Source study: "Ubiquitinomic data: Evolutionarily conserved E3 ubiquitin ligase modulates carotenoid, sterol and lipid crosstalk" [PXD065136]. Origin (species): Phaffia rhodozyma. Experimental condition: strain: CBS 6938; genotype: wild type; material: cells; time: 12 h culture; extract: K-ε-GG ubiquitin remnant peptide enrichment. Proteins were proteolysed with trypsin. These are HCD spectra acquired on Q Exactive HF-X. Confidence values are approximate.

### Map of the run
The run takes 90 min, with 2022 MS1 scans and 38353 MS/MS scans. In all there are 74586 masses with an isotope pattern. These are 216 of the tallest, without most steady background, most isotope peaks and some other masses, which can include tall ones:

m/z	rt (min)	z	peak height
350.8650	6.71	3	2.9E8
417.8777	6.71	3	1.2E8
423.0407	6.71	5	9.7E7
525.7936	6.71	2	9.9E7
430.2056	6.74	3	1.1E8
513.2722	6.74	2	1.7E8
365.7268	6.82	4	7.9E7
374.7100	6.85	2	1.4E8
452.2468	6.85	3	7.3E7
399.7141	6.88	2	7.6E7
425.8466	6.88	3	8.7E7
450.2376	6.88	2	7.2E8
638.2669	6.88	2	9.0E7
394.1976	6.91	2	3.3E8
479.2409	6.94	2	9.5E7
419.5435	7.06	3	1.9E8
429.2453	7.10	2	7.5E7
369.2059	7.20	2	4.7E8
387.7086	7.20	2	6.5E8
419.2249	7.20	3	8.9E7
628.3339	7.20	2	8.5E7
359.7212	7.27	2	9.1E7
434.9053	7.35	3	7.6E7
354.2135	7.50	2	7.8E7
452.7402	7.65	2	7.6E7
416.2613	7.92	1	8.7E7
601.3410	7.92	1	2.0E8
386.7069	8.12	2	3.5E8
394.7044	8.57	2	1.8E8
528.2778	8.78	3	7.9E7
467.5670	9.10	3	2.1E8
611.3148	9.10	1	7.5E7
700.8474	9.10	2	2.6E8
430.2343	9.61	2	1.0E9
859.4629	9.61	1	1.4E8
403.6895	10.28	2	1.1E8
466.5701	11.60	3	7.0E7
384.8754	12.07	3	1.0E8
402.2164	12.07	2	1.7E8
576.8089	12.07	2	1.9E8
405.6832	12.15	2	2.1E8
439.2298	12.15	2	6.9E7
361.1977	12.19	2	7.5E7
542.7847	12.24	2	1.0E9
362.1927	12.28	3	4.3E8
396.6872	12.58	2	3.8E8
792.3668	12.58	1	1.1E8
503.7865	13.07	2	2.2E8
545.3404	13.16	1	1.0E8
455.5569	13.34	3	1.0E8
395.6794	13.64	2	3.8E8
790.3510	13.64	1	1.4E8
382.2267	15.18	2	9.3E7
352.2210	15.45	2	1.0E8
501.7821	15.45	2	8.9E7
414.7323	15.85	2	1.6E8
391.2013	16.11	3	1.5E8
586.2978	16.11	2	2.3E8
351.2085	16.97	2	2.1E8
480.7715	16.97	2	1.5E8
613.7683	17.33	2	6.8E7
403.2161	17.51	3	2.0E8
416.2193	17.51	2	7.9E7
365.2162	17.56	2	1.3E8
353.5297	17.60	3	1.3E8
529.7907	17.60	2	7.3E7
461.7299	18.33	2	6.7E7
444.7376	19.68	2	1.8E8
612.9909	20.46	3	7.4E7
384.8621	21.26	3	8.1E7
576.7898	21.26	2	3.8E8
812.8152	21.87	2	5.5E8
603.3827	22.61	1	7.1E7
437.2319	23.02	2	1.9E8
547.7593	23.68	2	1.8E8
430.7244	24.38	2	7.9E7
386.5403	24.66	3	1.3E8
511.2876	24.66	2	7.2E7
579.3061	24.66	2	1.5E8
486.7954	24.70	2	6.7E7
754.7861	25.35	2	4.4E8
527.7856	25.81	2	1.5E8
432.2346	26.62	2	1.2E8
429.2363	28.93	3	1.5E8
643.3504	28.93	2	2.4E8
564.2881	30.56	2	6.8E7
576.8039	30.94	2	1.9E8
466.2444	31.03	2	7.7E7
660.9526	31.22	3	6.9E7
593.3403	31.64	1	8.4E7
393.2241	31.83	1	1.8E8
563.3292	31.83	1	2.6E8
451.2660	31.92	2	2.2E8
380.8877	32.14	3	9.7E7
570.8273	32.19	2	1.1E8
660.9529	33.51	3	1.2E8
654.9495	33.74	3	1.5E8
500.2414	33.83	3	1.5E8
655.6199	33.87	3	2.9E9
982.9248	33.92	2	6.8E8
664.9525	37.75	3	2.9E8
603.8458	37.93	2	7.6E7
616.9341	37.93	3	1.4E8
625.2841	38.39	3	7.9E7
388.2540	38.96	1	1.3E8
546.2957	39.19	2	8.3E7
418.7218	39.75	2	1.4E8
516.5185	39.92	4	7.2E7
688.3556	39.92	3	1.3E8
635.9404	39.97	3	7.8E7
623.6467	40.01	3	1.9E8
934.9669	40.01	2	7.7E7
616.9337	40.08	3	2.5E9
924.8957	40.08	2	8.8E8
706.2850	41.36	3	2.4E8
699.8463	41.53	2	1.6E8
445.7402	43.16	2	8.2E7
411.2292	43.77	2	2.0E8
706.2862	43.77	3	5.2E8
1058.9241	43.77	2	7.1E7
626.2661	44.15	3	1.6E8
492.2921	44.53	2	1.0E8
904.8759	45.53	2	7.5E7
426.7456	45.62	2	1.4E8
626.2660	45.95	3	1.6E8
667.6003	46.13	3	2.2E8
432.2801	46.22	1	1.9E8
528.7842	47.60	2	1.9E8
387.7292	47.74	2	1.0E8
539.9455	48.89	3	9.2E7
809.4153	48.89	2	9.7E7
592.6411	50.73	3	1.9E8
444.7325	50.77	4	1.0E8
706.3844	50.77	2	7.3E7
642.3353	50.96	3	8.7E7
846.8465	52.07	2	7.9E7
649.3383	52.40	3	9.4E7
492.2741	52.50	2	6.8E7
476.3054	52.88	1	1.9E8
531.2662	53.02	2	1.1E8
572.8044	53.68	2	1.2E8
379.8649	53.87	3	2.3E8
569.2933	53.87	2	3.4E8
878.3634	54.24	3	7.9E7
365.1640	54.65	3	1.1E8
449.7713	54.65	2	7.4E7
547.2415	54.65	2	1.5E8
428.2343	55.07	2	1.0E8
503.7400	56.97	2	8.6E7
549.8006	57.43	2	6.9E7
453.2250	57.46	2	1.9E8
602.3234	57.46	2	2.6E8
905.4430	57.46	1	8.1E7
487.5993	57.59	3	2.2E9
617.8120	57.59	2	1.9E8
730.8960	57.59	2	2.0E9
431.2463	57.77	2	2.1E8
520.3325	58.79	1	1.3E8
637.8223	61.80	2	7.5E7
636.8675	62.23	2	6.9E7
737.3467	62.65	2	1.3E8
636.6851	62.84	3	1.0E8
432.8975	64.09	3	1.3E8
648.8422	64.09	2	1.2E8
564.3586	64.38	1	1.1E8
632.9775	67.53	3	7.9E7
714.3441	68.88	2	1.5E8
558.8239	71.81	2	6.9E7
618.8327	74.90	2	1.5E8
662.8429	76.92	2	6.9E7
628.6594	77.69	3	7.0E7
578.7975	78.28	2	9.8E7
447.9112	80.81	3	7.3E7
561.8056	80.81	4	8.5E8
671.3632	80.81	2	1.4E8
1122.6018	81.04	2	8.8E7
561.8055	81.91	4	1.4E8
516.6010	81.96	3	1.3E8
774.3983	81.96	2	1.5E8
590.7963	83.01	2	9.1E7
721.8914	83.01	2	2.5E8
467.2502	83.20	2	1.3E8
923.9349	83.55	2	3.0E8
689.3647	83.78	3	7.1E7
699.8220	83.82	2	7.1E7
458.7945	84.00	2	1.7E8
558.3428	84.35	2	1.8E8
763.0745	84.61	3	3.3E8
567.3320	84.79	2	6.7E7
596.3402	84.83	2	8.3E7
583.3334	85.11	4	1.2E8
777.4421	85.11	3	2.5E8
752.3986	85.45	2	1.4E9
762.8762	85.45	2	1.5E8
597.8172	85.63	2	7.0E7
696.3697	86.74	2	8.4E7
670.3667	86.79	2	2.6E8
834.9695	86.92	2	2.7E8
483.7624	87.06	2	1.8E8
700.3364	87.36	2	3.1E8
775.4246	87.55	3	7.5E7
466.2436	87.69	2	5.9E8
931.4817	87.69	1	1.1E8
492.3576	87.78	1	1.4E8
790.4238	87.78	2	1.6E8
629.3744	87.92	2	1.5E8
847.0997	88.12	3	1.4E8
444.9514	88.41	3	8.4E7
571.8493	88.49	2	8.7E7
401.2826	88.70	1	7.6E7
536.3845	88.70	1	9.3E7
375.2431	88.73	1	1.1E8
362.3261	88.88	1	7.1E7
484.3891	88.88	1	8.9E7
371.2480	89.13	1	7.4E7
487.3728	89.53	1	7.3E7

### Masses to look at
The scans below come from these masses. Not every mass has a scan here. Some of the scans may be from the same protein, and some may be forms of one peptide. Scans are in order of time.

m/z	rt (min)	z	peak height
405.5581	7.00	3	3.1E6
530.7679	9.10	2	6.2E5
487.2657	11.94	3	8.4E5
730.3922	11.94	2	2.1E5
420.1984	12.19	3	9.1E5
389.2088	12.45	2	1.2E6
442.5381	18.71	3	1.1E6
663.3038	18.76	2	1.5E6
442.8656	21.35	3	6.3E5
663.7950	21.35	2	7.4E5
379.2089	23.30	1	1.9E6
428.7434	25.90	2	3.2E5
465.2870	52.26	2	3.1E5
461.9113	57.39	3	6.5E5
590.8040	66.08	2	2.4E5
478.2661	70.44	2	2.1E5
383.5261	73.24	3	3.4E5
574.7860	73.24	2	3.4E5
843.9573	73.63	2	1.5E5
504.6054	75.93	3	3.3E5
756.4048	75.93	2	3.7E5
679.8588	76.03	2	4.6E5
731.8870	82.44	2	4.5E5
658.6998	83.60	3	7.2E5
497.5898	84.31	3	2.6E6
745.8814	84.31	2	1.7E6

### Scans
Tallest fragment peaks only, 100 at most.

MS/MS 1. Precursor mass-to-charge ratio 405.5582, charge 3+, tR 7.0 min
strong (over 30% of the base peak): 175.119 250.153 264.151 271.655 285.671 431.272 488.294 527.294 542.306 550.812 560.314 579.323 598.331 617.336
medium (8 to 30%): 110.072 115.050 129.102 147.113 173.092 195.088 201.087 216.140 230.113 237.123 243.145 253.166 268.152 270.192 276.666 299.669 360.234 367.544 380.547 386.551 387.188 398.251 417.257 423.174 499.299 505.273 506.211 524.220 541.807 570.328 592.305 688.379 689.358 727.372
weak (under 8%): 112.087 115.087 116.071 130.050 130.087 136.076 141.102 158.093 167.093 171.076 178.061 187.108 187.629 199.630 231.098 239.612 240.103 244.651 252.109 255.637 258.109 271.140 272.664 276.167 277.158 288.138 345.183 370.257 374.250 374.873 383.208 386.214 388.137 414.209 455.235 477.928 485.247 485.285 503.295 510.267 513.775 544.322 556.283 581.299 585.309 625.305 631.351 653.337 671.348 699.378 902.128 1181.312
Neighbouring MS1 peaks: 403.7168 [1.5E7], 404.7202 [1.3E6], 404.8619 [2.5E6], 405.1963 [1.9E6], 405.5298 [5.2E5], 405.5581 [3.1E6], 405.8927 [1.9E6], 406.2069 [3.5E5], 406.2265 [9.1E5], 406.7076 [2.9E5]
Assignment: LRQEAEAK(+114.04)R
Match confidence: secure, 99%
Protein: Vacuolar transporter chaperone complex subunit 4 (A0A0F7SEC0, Phaffia rhodozyma)
Assigned peaks: 527.29 is b4, 488.29 is y3, 617.34 is y4, 175.12 is y1, 598.33 is b5, 264.15 is b4^2+, 417.26 is y2, 398.25 is b3, 253.17 is b2-NH3, 270.19 is b2, 499.30 is a4, 727.37 is b6, 299.67 is b5^2+, 688.38 is y5, 414.21 is int. RQE, 581.30 is b5-NH3, 510.27 is b4-NH3, 158.09 is y1-NH3, 699.38 is a6, 671.35 is y5-NH3, 244.65 is y3^2+, 255.64 is b4-NH3^2+, 112.09 is imm R-NH3, 370.26 is a3, 485.25 is int. RQEA, 199.63 is b3^2+

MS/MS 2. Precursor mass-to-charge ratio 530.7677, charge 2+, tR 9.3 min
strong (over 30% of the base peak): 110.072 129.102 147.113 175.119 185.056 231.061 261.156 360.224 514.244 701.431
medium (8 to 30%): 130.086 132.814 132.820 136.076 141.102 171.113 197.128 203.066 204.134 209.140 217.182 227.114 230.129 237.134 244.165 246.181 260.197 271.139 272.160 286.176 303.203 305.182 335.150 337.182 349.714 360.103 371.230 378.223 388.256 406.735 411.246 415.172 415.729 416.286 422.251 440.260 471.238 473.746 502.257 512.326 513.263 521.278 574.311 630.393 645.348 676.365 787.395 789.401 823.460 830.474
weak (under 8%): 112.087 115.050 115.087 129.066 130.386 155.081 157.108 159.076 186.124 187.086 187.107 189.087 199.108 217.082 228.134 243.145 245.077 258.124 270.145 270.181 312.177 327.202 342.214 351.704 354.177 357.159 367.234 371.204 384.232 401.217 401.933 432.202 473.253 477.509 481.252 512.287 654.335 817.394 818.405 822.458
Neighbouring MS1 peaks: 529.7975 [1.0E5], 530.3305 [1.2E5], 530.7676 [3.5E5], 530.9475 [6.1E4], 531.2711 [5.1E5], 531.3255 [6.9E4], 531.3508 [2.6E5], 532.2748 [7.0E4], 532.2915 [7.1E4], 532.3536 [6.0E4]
Assignment: DDEAK(+114.04)QIK
Match confidence: secure, 99%
Protein: Vacuolar transporter chaperone complex subunit 4 (A0A0F7SEC0, Phaffia rhodozyma)
Assigned peaks: 129.10 is y1-H2O, 147.11 is y1, 231.06 is b2, 701.43 is y5, 203.07 is a2, 630.39 is y4, 830.47 is y6, 130.09 is y1-NH3, 260.20 is y2, 360.10 is b3, 406.74 is y6-H2O^2+, 388.26 is y3, 371.23 is y3-NH3, 473.25 is y7^2+

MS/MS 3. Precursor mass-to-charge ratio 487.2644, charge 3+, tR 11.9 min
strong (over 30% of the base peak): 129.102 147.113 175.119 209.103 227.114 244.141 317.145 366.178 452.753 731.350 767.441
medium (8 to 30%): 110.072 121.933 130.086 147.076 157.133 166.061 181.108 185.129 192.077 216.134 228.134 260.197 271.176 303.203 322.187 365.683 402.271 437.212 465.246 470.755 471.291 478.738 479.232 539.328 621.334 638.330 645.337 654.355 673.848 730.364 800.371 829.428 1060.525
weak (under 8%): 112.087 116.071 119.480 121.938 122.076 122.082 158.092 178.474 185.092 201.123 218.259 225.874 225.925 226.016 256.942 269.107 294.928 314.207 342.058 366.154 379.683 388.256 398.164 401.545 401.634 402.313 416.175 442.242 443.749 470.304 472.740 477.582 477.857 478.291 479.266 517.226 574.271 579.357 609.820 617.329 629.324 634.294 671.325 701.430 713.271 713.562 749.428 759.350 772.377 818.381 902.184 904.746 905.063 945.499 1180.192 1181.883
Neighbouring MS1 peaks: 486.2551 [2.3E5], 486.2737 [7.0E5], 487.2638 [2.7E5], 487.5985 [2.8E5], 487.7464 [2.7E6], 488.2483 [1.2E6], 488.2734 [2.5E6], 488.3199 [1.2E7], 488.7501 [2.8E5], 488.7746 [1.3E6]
Against scan 2, this peptide measures about 399.25 Da heavier. Recurring here: that scan's y1, y2, y3 and y5. Moved by the same mass: that scan's b3 to 759.35 (b7 here).
Assignment: LASKDDEAK(+114.04)QIK
Match confidence: probable, 90%
Protein: Vacuolar transporter chaperone complex subunit 4 (A0A0F7SEC0, Phaffia rhodozyma)
Assigned peaks: 129.10 is y1-H2O, 147.11 is y1, 673.85 is y11^2+, 157.13 is a2, 1060.53 is y8, 638.33 is y10^2+, 130.09 is y1-NH3, 185.13 is b2, 260.20 is y2, 388.26 is y3, 701.43 is y5, 945.50 is y7, 629.32 is y10-H2O^2+, 759.35 is b7

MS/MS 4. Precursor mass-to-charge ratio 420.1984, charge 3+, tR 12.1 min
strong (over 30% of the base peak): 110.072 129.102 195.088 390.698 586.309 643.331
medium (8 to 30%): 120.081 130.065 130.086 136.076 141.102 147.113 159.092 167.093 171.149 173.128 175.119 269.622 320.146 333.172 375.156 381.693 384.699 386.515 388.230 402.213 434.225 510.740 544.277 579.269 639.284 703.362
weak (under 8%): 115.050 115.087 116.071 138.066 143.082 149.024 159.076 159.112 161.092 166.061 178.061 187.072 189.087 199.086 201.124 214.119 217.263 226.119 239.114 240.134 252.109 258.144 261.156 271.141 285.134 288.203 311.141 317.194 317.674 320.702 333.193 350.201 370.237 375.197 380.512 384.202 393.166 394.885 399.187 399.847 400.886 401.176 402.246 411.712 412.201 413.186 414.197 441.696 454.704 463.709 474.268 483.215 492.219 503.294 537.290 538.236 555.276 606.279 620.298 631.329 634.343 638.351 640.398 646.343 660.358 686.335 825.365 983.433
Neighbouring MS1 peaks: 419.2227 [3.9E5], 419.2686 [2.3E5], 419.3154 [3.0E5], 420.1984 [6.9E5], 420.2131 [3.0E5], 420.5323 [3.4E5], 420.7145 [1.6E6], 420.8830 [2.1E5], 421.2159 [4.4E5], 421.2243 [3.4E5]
Assignment: THREDWTGEK
Match confidence: secure, 99%
Protein: Vacuolar transporter chaperone complex subunit 4 (A0A0F7SEC0, Phaffia rhodozyma)
Assigned peaks: 110.07 is imm H, 129.10 is y1-H2O, 147.11 is y1, 130.09 is y1-NH3, 386.52 is y9^3+, 579.27 is y9^2+, 320.15 is b5^2+, 167.09 is y3^2+, 159.09 is imm W, 639.28 is b5, 434.23 is y4, 510.74 is y8^2+, 492.22 is b8^2+, 239.11 is b2, 620.30 is y5, 258.14 is y2-H2O, 413.19 is b6^2+, 483.22 is b8-H2O^2+, 463.71 is b7^2+, 311.14 is b5-H2O^2+, 825.37 is b6, 538.24 is int. HRED, 983.43 is b8, 401.18 is int. RED, 454.70 is b7-H2O^2+, 414.20 is prec-H2O^3+

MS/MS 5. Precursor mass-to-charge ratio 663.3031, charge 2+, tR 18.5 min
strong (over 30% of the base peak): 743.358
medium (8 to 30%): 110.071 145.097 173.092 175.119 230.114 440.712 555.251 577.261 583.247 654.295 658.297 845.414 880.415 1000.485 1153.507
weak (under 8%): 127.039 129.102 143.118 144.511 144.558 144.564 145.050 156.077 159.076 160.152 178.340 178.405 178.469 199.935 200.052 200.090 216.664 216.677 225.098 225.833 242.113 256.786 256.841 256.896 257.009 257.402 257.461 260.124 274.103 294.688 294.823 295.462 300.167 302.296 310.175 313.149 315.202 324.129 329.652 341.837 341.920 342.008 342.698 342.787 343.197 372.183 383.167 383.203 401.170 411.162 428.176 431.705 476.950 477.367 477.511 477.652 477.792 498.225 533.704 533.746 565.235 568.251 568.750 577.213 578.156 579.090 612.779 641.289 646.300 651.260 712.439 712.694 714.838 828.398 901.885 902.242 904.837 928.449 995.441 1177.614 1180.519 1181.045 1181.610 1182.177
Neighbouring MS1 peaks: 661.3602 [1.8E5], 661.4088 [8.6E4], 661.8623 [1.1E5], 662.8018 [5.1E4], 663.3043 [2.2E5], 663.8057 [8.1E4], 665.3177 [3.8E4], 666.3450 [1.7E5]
Assignment: TASADHPNGNWR
Match confidence: secure, 99%
Protein: Vacuolar transporter chaperone complex subunit 4 (A0A0F7SEC0, Phaffia rhodozyma)
Assigned peaks: 743.36 is y6, 577.26 is y10^2+, 583.25 is b6, 173.09 is b2, 880.42 is y7, 230.11 is int. ASA, 555.25 is a6, 145.10 is a2, 440.71 is y7^2+, 110.07 is imm H, 654.30 is prec-H2O^2+, 175.12 is y1, 1153.51 is y10, 242.11 is b3-H2O, 260.12 is b3, 995.44 is y8, 533.75 is y9^2+, 565.24 is b6-H2O, 411.16 is int. SADH, 324.13 is int. ADH, 612.78 is y11^2+, 383.17 is int. PNGN, 568.75 is y10-NH3^2+, 274.10 is int. SAD, 159.08 is int. AS, 646.30 is y5, 428.18 is b5-H2O, 568.25 is y10-H2O^2+, 498.23 is y8^2+, 372.18 is y6^2+, 313.15 is b4-H2O

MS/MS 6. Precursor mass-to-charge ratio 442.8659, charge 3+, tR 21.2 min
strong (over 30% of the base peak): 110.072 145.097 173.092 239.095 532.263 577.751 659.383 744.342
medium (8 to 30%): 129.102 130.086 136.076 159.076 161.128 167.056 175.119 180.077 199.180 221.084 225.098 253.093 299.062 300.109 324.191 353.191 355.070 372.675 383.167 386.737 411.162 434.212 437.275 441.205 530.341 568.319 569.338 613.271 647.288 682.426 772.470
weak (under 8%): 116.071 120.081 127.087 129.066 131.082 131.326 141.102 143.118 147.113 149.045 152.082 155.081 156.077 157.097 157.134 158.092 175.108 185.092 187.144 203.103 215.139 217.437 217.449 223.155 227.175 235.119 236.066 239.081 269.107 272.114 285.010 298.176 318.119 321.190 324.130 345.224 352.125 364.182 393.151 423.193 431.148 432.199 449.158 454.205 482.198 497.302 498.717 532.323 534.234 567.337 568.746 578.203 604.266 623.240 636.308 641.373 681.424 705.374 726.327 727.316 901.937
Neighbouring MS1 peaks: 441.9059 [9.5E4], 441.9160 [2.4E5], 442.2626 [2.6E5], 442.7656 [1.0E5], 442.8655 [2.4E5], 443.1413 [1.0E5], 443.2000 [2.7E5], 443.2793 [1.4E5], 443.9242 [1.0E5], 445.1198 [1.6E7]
Compared with scan 5, this peptide measures about 0.98 Da heavier. The peaks in common include scan 5's b2 and y1. Shifted by that mass, divided by the ion's charge: that scan's y5 to 647.29, y6 to 744.34, y6^2+ to 372.68, y7^2+ to 441.21, y8^2+ to 498.72.
Assignment: TASADHPN(+0.98)GNWR
Match confidence: secure, 99%
Protein: Vacuolar transporter chaperone complex subunit 4 (A0A0F7SEC0, Phaffia rhodozyma)
Assigned peaks: 145.10 is a2, 744.34 is y6, 110.07 is imm H, 577.75 is y10^2+, 173.09 is b2, 532.26 is y4, 411.16 is int. SADH, 647.29 is y5, 175.12 is y1, 441.21 is y7^2+, 372.68 is y6^2+, 613.27 is y11^2+, 568.75 is y10-H2O^2+, 498.72 is y8^2+, 155.08 is b2-H2O, 604.27 is y11-H2O^2+, 324.13 is int. ADH, 534.23 is y9^2+, 727.32 is y6-NH3, 158.09 is y1-NH3

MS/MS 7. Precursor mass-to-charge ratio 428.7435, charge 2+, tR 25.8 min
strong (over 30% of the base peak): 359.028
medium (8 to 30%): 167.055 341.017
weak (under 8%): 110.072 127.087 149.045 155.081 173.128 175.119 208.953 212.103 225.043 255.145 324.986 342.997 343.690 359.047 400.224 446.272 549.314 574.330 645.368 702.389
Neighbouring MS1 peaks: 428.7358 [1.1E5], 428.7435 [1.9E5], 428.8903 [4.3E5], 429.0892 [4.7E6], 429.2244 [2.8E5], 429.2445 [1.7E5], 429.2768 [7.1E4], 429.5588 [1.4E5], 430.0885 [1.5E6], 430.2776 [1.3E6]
Assignment: AVHGFAVR
Match confidence: probable, 90%
Protein: Predicted hydrolase related to dienelactone hydrolase (A0A0F7SFZ4, Phaffia rhodozyma)
Assigned peaks: 343.69 is y6^2+, 549.31 is y5, 110.07 is imm H, 175.12 is y1

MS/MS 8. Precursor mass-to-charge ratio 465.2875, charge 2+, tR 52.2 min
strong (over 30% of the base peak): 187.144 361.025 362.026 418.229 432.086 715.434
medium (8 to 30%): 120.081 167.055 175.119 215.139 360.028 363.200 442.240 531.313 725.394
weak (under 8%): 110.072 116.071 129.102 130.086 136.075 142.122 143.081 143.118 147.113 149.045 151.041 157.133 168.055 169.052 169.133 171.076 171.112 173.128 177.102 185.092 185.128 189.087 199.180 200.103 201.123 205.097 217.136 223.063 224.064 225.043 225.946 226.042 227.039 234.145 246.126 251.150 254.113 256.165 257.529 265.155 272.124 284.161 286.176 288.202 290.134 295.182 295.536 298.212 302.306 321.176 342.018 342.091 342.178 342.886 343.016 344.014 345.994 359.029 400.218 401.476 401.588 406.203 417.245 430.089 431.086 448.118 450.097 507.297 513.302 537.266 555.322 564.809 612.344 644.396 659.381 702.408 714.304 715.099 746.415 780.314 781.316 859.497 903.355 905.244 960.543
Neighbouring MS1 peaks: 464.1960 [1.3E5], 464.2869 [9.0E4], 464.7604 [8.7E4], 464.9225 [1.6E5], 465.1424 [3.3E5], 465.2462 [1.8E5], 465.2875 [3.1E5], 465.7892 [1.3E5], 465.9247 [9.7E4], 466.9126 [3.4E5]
Assignment: TIAILPSSK
Match confidence: secure, 99%
Protein: Lysophospholipase NTE1 (A0A0F7SQ41, Phaffia rhodozyma)
Assigned peaks: 187.14 is a2, 418.23 is y4, 715.43 is y7, 215.14 is b2, 531.31 is y5, 129.10 is y1-H2O, 400.22 is y4-H2O, 286.18 is b3, 644.40 is y6, 272.12 is int. PSS, 234.15 is y2, 254.11 is int. PSS-H2O, 147.11 is y1, 321.18 is y3, 130.09 is y1-NH3, 513.30 is y5-H2O, 298.21 is int. IAI

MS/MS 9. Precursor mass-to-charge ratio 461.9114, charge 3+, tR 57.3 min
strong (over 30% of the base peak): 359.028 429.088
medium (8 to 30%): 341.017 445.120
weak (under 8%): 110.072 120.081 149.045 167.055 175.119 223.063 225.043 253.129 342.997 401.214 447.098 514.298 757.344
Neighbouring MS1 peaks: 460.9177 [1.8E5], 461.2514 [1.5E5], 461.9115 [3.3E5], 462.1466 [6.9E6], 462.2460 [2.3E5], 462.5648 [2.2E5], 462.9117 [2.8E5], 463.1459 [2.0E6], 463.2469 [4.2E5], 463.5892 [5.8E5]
Assignment: FIHGC(+57.02)AALLPER
Match confidence: probable, 90%
Protein: Vacuolar transporter chaperone complex subunit 4 (A0A0F7SEC0, Phaffia rhodozyma)
Assigned peaks: 401.21 is y3, 175.12 is y1, 757.34 is b7, 120.08 is imm F, 110.07 is imm H, 514.30 is y4

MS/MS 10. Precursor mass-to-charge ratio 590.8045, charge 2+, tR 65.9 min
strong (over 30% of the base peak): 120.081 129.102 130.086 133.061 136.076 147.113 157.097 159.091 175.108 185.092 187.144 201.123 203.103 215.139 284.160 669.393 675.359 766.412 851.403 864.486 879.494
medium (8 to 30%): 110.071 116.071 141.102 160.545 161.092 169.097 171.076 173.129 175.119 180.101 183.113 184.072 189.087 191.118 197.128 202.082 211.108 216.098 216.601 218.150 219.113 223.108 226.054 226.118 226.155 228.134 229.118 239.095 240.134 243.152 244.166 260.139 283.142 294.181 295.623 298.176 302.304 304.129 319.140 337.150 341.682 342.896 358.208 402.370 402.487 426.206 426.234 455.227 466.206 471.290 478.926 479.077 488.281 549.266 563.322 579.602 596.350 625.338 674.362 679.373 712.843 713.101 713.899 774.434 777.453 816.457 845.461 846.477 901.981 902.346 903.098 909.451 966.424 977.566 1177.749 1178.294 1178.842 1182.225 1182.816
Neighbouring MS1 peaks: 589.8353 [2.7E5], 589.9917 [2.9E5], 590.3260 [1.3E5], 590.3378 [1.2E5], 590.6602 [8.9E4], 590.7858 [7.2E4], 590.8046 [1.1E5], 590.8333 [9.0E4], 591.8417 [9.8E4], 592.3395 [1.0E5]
Assignment: GGSYFPTINPK
Match confidence: probable, 95%
Protein: Lysophospholipase NTE1 (A0A0F7SQ41, Phaffia rhodozyma)
Assigned peaks: 120.08 is imm F, 669.39 is y6, 136.08 is imm Y, 130.09 is y1-NH3, 129.10 is y1-H2O, 147.11 is y1, 816.46 is y7, 202.08 is b3, 358.21 is y3, 226.16 is y2-H2O, 244.17 is y2, 471.29 is y4, 184.07 is b3-H2O

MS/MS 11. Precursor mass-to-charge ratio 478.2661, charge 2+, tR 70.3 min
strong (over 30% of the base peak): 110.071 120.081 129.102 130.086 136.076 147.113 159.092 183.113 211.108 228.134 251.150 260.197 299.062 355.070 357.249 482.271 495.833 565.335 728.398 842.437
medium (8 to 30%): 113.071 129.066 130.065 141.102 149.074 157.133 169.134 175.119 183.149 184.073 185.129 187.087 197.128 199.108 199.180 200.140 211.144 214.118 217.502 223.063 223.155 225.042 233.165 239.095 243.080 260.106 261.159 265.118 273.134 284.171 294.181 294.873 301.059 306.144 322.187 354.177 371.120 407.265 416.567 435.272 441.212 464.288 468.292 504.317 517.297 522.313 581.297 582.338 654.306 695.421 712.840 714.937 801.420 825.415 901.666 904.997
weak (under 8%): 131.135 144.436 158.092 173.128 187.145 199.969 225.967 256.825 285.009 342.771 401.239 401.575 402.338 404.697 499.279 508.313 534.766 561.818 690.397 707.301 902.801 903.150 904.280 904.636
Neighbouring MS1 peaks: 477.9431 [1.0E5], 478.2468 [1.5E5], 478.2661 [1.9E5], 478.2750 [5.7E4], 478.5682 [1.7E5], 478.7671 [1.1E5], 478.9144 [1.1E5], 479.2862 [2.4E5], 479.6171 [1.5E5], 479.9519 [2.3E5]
Assignment: LNYTGFIK
Match confidence: secure, 99%
Protein: Vacuolar transporter chaperone complex subunit 4 (A0A0F7SEC0, Phaffia rhodozyma)
Assigned peaks: 120.08 is imm F, 147.11 is y1, 129.10 is y1-H2O, 728.40 is y6, 228.13 is b2, 842.44 is y7, 565.34 is y5, 130.09 is y1-NH3, 136.08 is imm Y, 260.20 is y2, 211.11 is b2-NH3, 464.29 is y4, 825.42 is y7-NH3, 306.14 is int. TGF, 200.14 is a2, 407.27 is y3

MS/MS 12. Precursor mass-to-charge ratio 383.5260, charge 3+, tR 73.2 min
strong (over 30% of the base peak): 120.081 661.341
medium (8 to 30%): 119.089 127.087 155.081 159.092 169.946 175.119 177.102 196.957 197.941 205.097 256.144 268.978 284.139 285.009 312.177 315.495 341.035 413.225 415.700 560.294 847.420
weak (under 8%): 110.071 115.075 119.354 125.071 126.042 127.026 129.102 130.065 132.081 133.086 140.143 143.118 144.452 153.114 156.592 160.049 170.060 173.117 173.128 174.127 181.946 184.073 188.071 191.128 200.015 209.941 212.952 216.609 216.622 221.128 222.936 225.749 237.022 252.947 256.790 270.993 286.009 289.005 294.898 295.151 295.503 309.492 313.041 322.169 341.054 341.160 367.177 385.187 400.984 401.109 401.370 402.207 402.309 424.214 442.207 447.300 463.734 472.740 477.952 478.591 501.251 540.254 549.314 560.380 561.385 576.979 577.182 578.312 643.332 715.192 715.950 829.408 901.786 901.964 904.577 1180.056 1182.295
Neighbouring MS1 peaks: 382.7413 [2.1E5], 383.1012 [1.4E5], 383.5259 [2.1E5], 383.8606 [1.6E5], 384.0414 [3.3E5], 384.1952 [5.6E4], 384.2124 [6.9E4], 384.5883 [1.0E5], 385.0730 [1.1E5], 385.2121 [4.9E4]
Assignment: FGPWTFTHR
Match confidence: secure, 99%
Protein: Predicted hydrolase related to dienelactone hydrolase (A0A0F7SFZ4, Phaffia rhodozyma)
Assigned peaks: 120.08 is imm F, 661.34 is y5, 177.10 is a2, 413.23 is y3, 560.29 is y4, 159.09 is imm W, 175.12 is y1, 847.42 is y6, 127.09 is int. GP-CO, 155.08 is int. GP, 315.50 is y7^3+, 312.18 is y2, 205.10 is b2, 415.70 is y6-NH3^2+, 284.14 is b3-H2O, 110.07 is imm H, 472.74 is y7^2+, 322.17 is y5-H2O^2+, 341.16 is int. GPW, 643.33 is y5-H2O, 501.25 is y8^2+, 829.41 is y6-H2O, 463.73 is y7-H2O^2+, 385.19 is int. PWT, 295.15 is y2-NH3, 442.21 is int. GPWT, 424.21 is y6^2+, 367.18 is int. PWT-H2O, 156.59 is y2^2+

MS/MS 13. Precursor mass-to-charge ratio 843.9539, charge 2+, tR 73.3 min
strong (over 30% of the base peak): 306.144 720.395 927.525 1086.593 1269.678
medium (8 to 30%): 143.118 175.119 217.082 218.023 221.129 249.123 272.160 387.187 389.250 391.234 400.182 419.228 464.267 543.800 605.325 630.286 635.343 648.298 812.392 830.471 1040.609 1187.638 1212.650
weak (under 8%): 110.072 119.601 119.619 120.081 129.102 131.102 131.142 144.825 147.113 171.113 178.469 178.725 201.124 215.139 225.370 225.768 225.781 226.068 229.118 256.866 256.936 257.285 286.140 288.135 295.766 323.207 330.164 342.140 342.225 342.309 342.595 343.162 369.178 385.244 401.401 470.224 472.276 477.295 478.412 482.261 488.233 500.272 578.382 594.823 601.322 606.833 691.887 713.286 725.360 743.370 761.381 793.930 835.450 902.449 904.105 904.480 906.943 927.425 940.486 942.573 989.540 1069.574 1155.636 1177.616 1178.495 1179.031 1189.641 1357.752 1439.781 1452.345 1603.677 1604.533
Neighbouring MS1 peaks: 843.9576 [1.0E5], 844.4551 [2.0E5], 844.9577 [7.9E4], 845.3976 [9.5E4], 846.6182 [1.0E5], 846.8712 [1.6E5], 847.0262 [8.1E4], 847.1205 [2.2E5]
Assignment: TDIGITPPFNQIDKK
Match confidence: probable, 85%
Protein: Vacuolar transporter chaperone complex subunit 4 (A0A0F7SEC0, Phaffia rhodozyma)
Assigned peaks: 1086.59 is y9, 387.19 is b4, 1187.64 is y10, 543.80 is y9^2+, 217.08 is b2, 500.27 is b5, 129.10 is y1-H2O, 835.45 is prec-NH3^2+, 989.54 is y8, 120.08 is imm F, 472.28 is a5, 482.26 is b5-H2O, 1357.75 is y12, 330.16 is b3, 147.11 is y1, 601.32 is b6, 1069.57 is y9-NH3, 369.18 is b4-H2O

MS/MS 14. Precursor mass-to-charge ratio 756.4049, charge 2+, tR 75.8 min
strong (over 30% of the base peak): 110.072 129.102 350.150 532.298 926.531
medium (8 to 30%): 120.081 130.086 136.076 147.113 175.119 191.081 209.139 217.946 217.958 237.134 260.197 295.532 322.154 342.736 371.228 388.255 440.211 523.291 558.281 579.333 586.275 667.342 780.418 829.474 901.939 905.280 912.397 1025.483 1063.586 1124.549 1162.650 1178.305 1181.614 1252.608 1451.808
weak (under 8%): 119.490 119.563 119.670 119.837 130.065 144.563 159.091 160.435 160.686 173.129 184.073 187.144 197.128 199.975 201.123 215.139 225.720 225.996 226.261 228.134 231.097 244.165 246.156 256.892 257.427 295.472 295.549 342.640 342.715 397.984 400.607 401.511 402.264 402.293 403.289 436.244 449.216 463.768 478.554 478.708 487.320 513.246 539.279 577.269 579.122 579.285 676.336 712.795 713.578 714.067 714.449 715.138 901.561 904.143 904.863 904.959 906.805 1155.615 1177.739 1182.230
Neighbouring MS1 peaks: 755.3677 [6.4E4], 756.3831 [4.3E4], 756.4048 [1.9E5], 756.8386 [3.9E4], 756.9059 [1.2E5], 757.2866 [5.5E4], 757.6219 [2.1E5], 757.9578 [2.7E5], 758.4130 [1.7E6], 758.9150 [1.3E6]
Assignment: YWVHPDNIVQLK
Match confidence: secure, 99%
Protein: Vacuolar transporter chaperone complex subunit 4 (A0A0F7SEC0, Phaffia rhodozyma)
Assigned peaks: 926.53 is y8, 532.30 is y9^2+, 350.15 is b2, 110.07 is imm H, 129.10 is y1-H2O, 586.28 is b4, 322.15 is a2, 136.08 is imm Y, 237.13 is int. VH, 147.11 is y1, 260.20 is y2, 1025.48 is b8, 558.28 is a4, 1124.55 is b9, 1063.59 is y9, 388.26 is y3, 209.14 is int. VH-CO, 1252.61 is b10, 523.29 is y9-H2O^2+, 371.23 is y3-NH3, 667.34 is int. PDNIVQ, 912.40 is b7, 829.47 is y7, 440.21 is int. PDNI, 1162.65 is y10, 130.09 is y1-NH3, 487.32 is y4, 463.77 is y8^2+, 449.22 is b3, 714.45 is y6, 159.09 is imm W, 539.28 is int. PDNIV, 513.25 is b8^2+, 228.13 is int. NI

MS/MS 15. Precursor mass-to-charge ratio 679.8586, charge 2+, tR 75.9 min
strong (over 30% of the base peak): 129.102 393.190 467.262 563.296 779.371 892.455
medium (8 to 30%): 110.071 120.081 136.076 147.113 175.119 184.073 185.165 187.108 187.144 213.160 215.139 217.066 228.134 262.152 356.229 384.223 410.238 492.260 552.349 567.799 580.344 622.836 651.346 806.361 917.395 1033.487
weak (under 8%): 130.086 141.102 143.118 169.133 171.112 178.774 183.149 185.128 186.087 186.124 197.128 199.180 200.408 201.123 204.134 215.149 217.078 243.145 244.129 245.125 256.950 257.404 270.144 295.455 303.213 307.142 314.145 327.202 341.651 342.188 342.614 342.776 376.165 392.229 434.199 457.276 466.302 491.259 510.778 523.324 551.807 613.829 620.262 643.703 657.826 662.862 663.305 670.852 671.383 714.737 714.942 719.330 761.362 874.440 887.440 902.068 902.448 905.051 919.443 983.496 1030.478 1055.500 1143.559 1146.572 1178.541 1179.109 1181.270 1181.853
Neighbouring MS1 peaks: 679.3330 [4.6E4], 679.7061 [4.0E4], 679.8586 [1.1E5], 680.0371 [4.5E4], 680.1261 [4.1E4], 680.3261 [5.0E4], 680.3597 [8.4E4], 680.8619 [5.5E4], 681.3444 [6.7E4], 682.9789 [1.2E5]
Assignment: (-17.03)-QIK(+114.04)LTDAVMSR
Match confidence: secure, 99%
Protein: Vacuolar transporter chaperone complex subunit 4 (A0A0F7SEC0, Phaffia rhodozyma)
Assigned peaks: 779.37 is y7, 892.46 is y8, 563.30 is y5, 467.26 is b3, 393.19 is y3, 175.12 is y1, 492.26 is y4, 262.15 is y2, 567.80 is y9^2+, 580.34 is b4, 552.35 is a4, 874.44 is y8-H2O, 457.28 is int. K(+114.04)LT, 197.13 is a2, 670.85 is prec-H2O^2+, 376.17 is y3-NH3, 245.13 is y2-NH3, 761.36 is y7-H2O

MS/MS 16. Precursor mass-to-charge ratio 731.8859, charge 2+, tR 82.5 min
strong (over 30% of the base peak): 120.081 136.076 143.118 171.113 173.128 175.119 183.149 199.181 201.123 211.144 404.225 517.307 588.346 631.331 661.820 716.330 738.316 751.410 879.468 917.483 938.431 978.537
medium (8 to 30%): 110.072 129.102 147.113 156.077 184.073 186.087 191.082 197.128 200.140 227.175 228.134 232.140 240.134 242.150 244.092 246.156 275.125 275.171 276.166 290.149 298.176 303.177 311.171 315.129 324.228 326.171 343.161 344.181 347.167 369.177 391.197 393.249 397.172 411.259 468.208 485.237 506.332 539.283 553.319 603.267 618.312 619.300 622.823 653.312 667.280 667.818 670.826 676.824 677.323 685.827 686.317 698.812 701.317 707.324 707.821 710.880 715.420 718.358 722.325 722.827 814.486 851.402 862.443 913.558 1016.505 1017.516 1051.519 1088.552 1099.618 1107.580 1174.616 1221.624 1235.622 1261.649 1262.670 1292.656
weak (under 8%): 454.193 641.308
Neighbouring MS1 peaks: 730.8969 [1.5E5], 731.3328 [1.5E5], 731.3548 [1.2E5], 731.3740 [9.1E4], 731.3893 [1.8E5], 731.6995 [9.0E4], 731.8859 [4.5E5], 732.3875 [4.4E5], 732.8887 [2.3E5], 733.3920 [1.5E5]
Assignment: GLANEVQYAIQTR
Match confidence: secure, 99%
Protein: Vacuolar transporter chaperone complex subunit 4 (A0A0F7SEC0, Phaffia rhodozyma)
Assigned peaks: 879.47 is y7, 136.08 is imm Y, 978.54 is y8, 751.41 is y6, 588.35 is y5, 175.12 is y1, 171.11 is b2, 404.23 is y3, 143.12 is a2, 517.31 is y4, 1107.58 is y9, 1221.62 is y10, 242.15 is b3, 485.24 is b5, 315.13 is int. ANE, 276.17 is y2, 343.16 is int. NEV, 1292.66 is y11, 391.20 is int. VQY, 468.21 is b5-NH3, 862.44 is y7-NH3

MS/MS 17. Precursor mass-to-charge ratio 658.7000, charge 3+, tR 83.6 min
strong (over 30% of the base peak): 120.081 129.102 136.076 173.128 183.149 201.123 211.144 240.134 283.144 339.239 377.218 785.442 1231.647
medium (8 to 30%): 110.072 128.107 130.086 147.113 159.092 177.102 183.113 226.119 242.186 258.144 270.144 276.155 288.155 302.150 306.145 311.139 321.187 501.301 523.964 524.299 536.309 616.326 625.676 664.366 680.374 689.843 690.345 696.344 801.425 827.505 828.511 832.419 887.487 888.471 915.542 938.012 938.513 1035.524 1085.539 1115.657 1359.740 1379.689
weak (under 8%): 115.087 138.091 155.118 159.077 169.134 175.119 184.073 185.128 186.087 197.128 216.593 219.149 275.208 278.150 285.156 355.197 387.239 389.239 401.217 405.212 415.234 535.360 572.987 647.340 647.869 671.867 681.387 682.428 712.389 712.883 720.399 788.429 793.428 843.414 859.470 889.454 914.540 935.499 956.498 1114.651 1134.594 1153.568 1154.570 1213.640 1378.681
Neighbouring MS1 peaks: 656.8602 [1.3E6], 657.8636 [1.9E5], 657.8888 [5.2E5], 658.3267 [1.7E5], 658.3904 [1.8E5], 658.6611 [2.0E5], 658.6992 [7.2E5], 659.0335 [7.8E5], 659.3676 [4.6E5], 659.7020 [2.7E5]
Assignment: VTGFPLKPVFSHQFLEK
Match confidence: secure, 99%
Protein: Vacuolar transporter chaperone complex subunit 4 (A0A0F7SEC0, Phaffia rhodozyma)
Assigned peaks: 129.10 is y1-H2O, 173.13 is a2, 1231.65 is y10, 201.12 is b2, 120.08 is imm F, 785.44 is y13^2+, 240.13 is b3-H2O, 339.24 is int. PLK, 183.15 is int. PL-CO, 377.22 is a4, 211.14 is int. PL, 680.37 is y11^2+, 258.14 is b3, 938.51 is y16^2+ iso1, 147.11 is y1, 616.33 is y10^2+, 302.15 is int. GFP, 938.01 is y16^2+, 887.49 is y15^2+, 130.09 is y1-NH3, 306.15 is int. TGF, 242.19 is int. LK, 276.16 is y2, 625.68 is y16^3+, 183.11 is b2-H2O, 1035.52 is y8, 536.31 is y4, 110.07 is imm H, 664.37 is y5, 801.43 is y6, 696.34 is int. PVFSHQ, 1359.74 is y11, 389.24 is y3, 1213.64 is y10-H2O, 572.99 is y14^3+, 405.21 is b4, 647.34 is y5-NH3, 535.36 is int. PLKPV, 159.08 is int. TG, 197.13 is int. PV, 169.13 is int. PV-CO, 793.43 is b14^2+, 401.22 is y6^2+, 671.87 is y11-NH3^2+, 682.43 is int. PLKPVF, 1134.59 is y9, 415.23 is int. GFPL

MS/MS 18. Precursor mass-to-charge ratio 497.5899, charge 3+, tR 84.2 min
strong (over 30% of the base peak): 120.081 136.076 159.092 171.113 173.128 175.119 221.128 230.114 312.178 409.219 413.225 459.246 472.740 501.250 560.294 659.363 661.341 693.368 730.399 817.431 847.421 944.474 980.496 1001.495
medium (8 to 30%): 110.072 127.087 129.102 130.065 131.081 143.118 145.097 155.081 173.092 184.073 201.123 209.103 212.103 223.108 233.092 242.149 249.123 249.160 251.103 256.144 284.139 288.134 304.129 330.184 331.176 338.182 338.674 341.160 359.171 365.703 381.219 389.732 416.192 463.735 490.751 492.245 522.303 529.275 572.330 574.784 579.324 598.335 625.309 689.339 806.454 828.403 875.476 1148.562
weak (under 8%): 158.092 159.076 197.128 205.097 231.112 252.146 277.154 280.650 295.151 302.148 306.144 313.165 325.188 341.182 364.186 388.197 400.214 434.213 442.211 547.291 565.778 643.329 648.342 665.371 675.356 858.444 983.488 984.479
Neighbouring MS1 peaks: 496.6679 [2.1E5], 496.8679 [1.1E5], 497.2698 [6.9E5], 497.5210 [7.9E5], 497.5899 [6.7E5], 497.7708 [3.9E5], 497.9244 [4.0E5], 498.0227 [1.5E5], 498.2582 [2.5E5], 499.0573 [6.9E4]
Against scan 12, the neutral mass is about 342.19 Da heavier. The peaks in common include that scan's y1, y2, y3, y4, y5, y6, y7^2+ and y8^2+. Shifted by that mass: scan 12's b2 to 547.29 (b6 here).
Assignment: LGATFGPWTFTHR
Match confidence: secure, 99%
Protein: Predicted hydrolase related to dienelactone hydrolase (A0A0F7SFZ4, Phaffia rhodozyma)
Assigned peaks: 661.34 is y5, 1001.50 is y8, 120.08 is imm F, 171.11 is b2, 175.12 is y1, 472.74 is y7^2+, 560.29 is y4, 944.47 is y7, 501.25 is y8^2+, 847.42 is y6, 413.23 is y3, 221.13 is int. TF-CO, 312.18 is y2, 159.09 is imm W, 230.11 is int. GAT, 110.07 is imm H, 574.78 is y9^2+, 143.12 is a2, 212.10 is int. GAT-H2O, 256.14 is int. PW-CO, 331.18 is y5^2+, 284.14 is int. PW, 1148.56 is y9, 155.08 is int. GP, 127.09 is int. GP-CO, 463.74 is y7-H2O^2+, 242.15 is b3, 249.12 is int. TF, 492.25 is y8-H2O^2+, 173.09 is int. AT, 625.31 is y10^2+, 689.34 is y12^2+, 529.28 is b6-H2O, 341.16 is int. GPW, 288.13 is int. WT, 145.10 is int. AT-CO, 231.11 is int. TF-H2O, 643.33 is y5-H2O, 302.15 is int. FGP, 983.49 is y8-H2O, 442.21 is int. GPWT, 325.19 is b4-H2O, 295.15 is y2-NH3, 280.65 is y4^2+, 205.10 is int. FG, 306.14 is int. TFG, 158.09 is y1-NH3, 547.29 is b6, 565.78 is y9-H2O^2+

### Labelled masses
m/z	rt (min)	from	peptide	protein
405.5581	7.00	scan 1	LRQEAEAK(+114.04)R	Vacuolar transporter chaperone complex subunit 4 (A0A0F7SEC0)
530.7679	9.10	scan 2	DDEAK(+114.04)QIK	Vacuolar transporter chaperone complex subunit 4 (A0A0F7SEC0)
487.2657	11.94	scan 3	LASKDDEAK(+114.04)QIK	Vacuolar transporter chaperone complex subunit 4 (A0A0F7SEC0)
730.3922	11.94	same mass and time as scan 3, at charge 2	LASKDDEAK(+114.04)QIK	Vacuolar transporter chaperone complex subunit 4 (A0A0F7SEC0)
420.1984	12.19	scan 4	THREDWTGEK	Vacuolar transporter chaperone complex subunit 4 (A0A0F7SEC0)
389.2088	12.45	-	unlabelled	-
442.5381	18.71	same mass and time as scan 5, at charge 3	TASADHPNGNWR	Vacuolar transporter chaperone complex subunit 4 (A0A0F7SEC0)
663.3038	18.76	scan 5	TASADHPNGNWR	Vacuolar transporter chaperone complex subunit 4 (A0A0F7SEC0)
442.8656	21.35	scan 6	TASADHPN(+0.98)GNWR	Vacuolar transporter chaperone complex subunit 4 (A0A0F7SEC0)
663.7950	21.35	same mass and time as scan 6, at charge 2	TASADHPN(+0.98)GNWR	Vacuolar transporter chaperone complex subunit 4 (A0A0F7SEC0)
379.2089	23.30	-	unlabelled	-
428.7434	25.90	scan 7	AVHGFAVR	Predicted hydrolase related to dienelactone hydrolase (A0A0F7SFZ4)
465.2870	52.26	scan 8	TIAILPSSK	Lysophospholipase NTE1 (A0A0F7SQ41)
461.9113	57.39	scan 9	FIHGC(+57.02)AALLPER	Vacuolar transporter chaperone complex subunit 4 (A0A0F7SEC0)
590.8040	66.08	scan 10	GGSYFPTINPK	Lysophospholipase NTE1 (A0A0F7SQ41)
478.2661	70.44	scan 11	LNYTGFIK	Vacuolar transporter chaperone complex subunit 4 (A0A0F7SEC0)
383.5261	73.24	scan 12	FGPWTFTHR	Predicted hydrolase related to dienelactone hydrolase (A0A0F7SFZ4)
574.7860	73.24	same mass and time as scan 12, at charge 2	FGPWTFTHR	Predicted hydrolase related to dienelactone hydrolase (A0A0F7SFZ4)
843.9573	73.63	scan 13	TDIGITPPFNQIDKK	Vacuolar transporter chaperone complex subunit 4 (A0A0F7SEC0)
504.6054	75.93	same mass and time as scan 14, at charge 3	YWVHPDNIVQLK	Vacuolar transporter chaperone complex subunit 4 (A0A0F7SEC0)
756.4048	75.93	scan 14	YWVHPDNIVQLK	Vacuolar transporter chaperone complex subunit 4 (A0A0F7SEC0)
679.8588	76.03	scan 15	(-17.03)-QIK(+114.04)LTDAVMSR	Vacuolar transporter chaperone complex subunit 4 (A0A0F7SEC0)
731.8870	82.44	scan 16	GLANEVQYAIQTR	Vacuolar transporter chaperone complex subunit 4 (A0A0F7SEC0)
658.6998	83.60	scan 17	VTGFPLKPVFSHQFLEK	Vacuolar transporter chaperone complex subunit 4 (A0A0F7SEC0)
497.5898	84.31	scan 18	LGATFGPWTFTHR	Predicted hydrolase related to dienelactone hydrolase (A0A0F7SFZ4)
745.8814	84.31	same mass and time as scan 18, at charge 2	LGATFGPWTFTHR	Predicted hydrolase related to dienelactone hydrolase (A0A0F7SFZ4)

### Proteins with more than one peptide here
- Scans 1, 2, 3, 4, 5, 6, 9, 11, 13, 14, 15, 16 and 17: 12 peptides of Vacuolar transporter chaperone complex subunit 4 (A0A0F7SEC0, Phaffia rhodozyma). These scans cover residues 171-178, 186-202, 251-262, 332-341, 387-399, 444-455, 457-471, 515-526, 602-621 and 633-641 of its 857 residues.
- Scans 7, 12 and 18: 3 peptides of Predicted hydrolase related to dienelactone hydrolase (A0A0F7SFZ4, Phaffia rhodozyma). These scans cover residues 113-125 and 238-245 of its 272 residues.
- Scans 8 and 10: 2 peptides of Lysophospholipase NTE1 (A0A0F7SQ41, Phaffia rhodozyma). These scans cover residues 464-474 and 1096-1104 of its 1627 residues.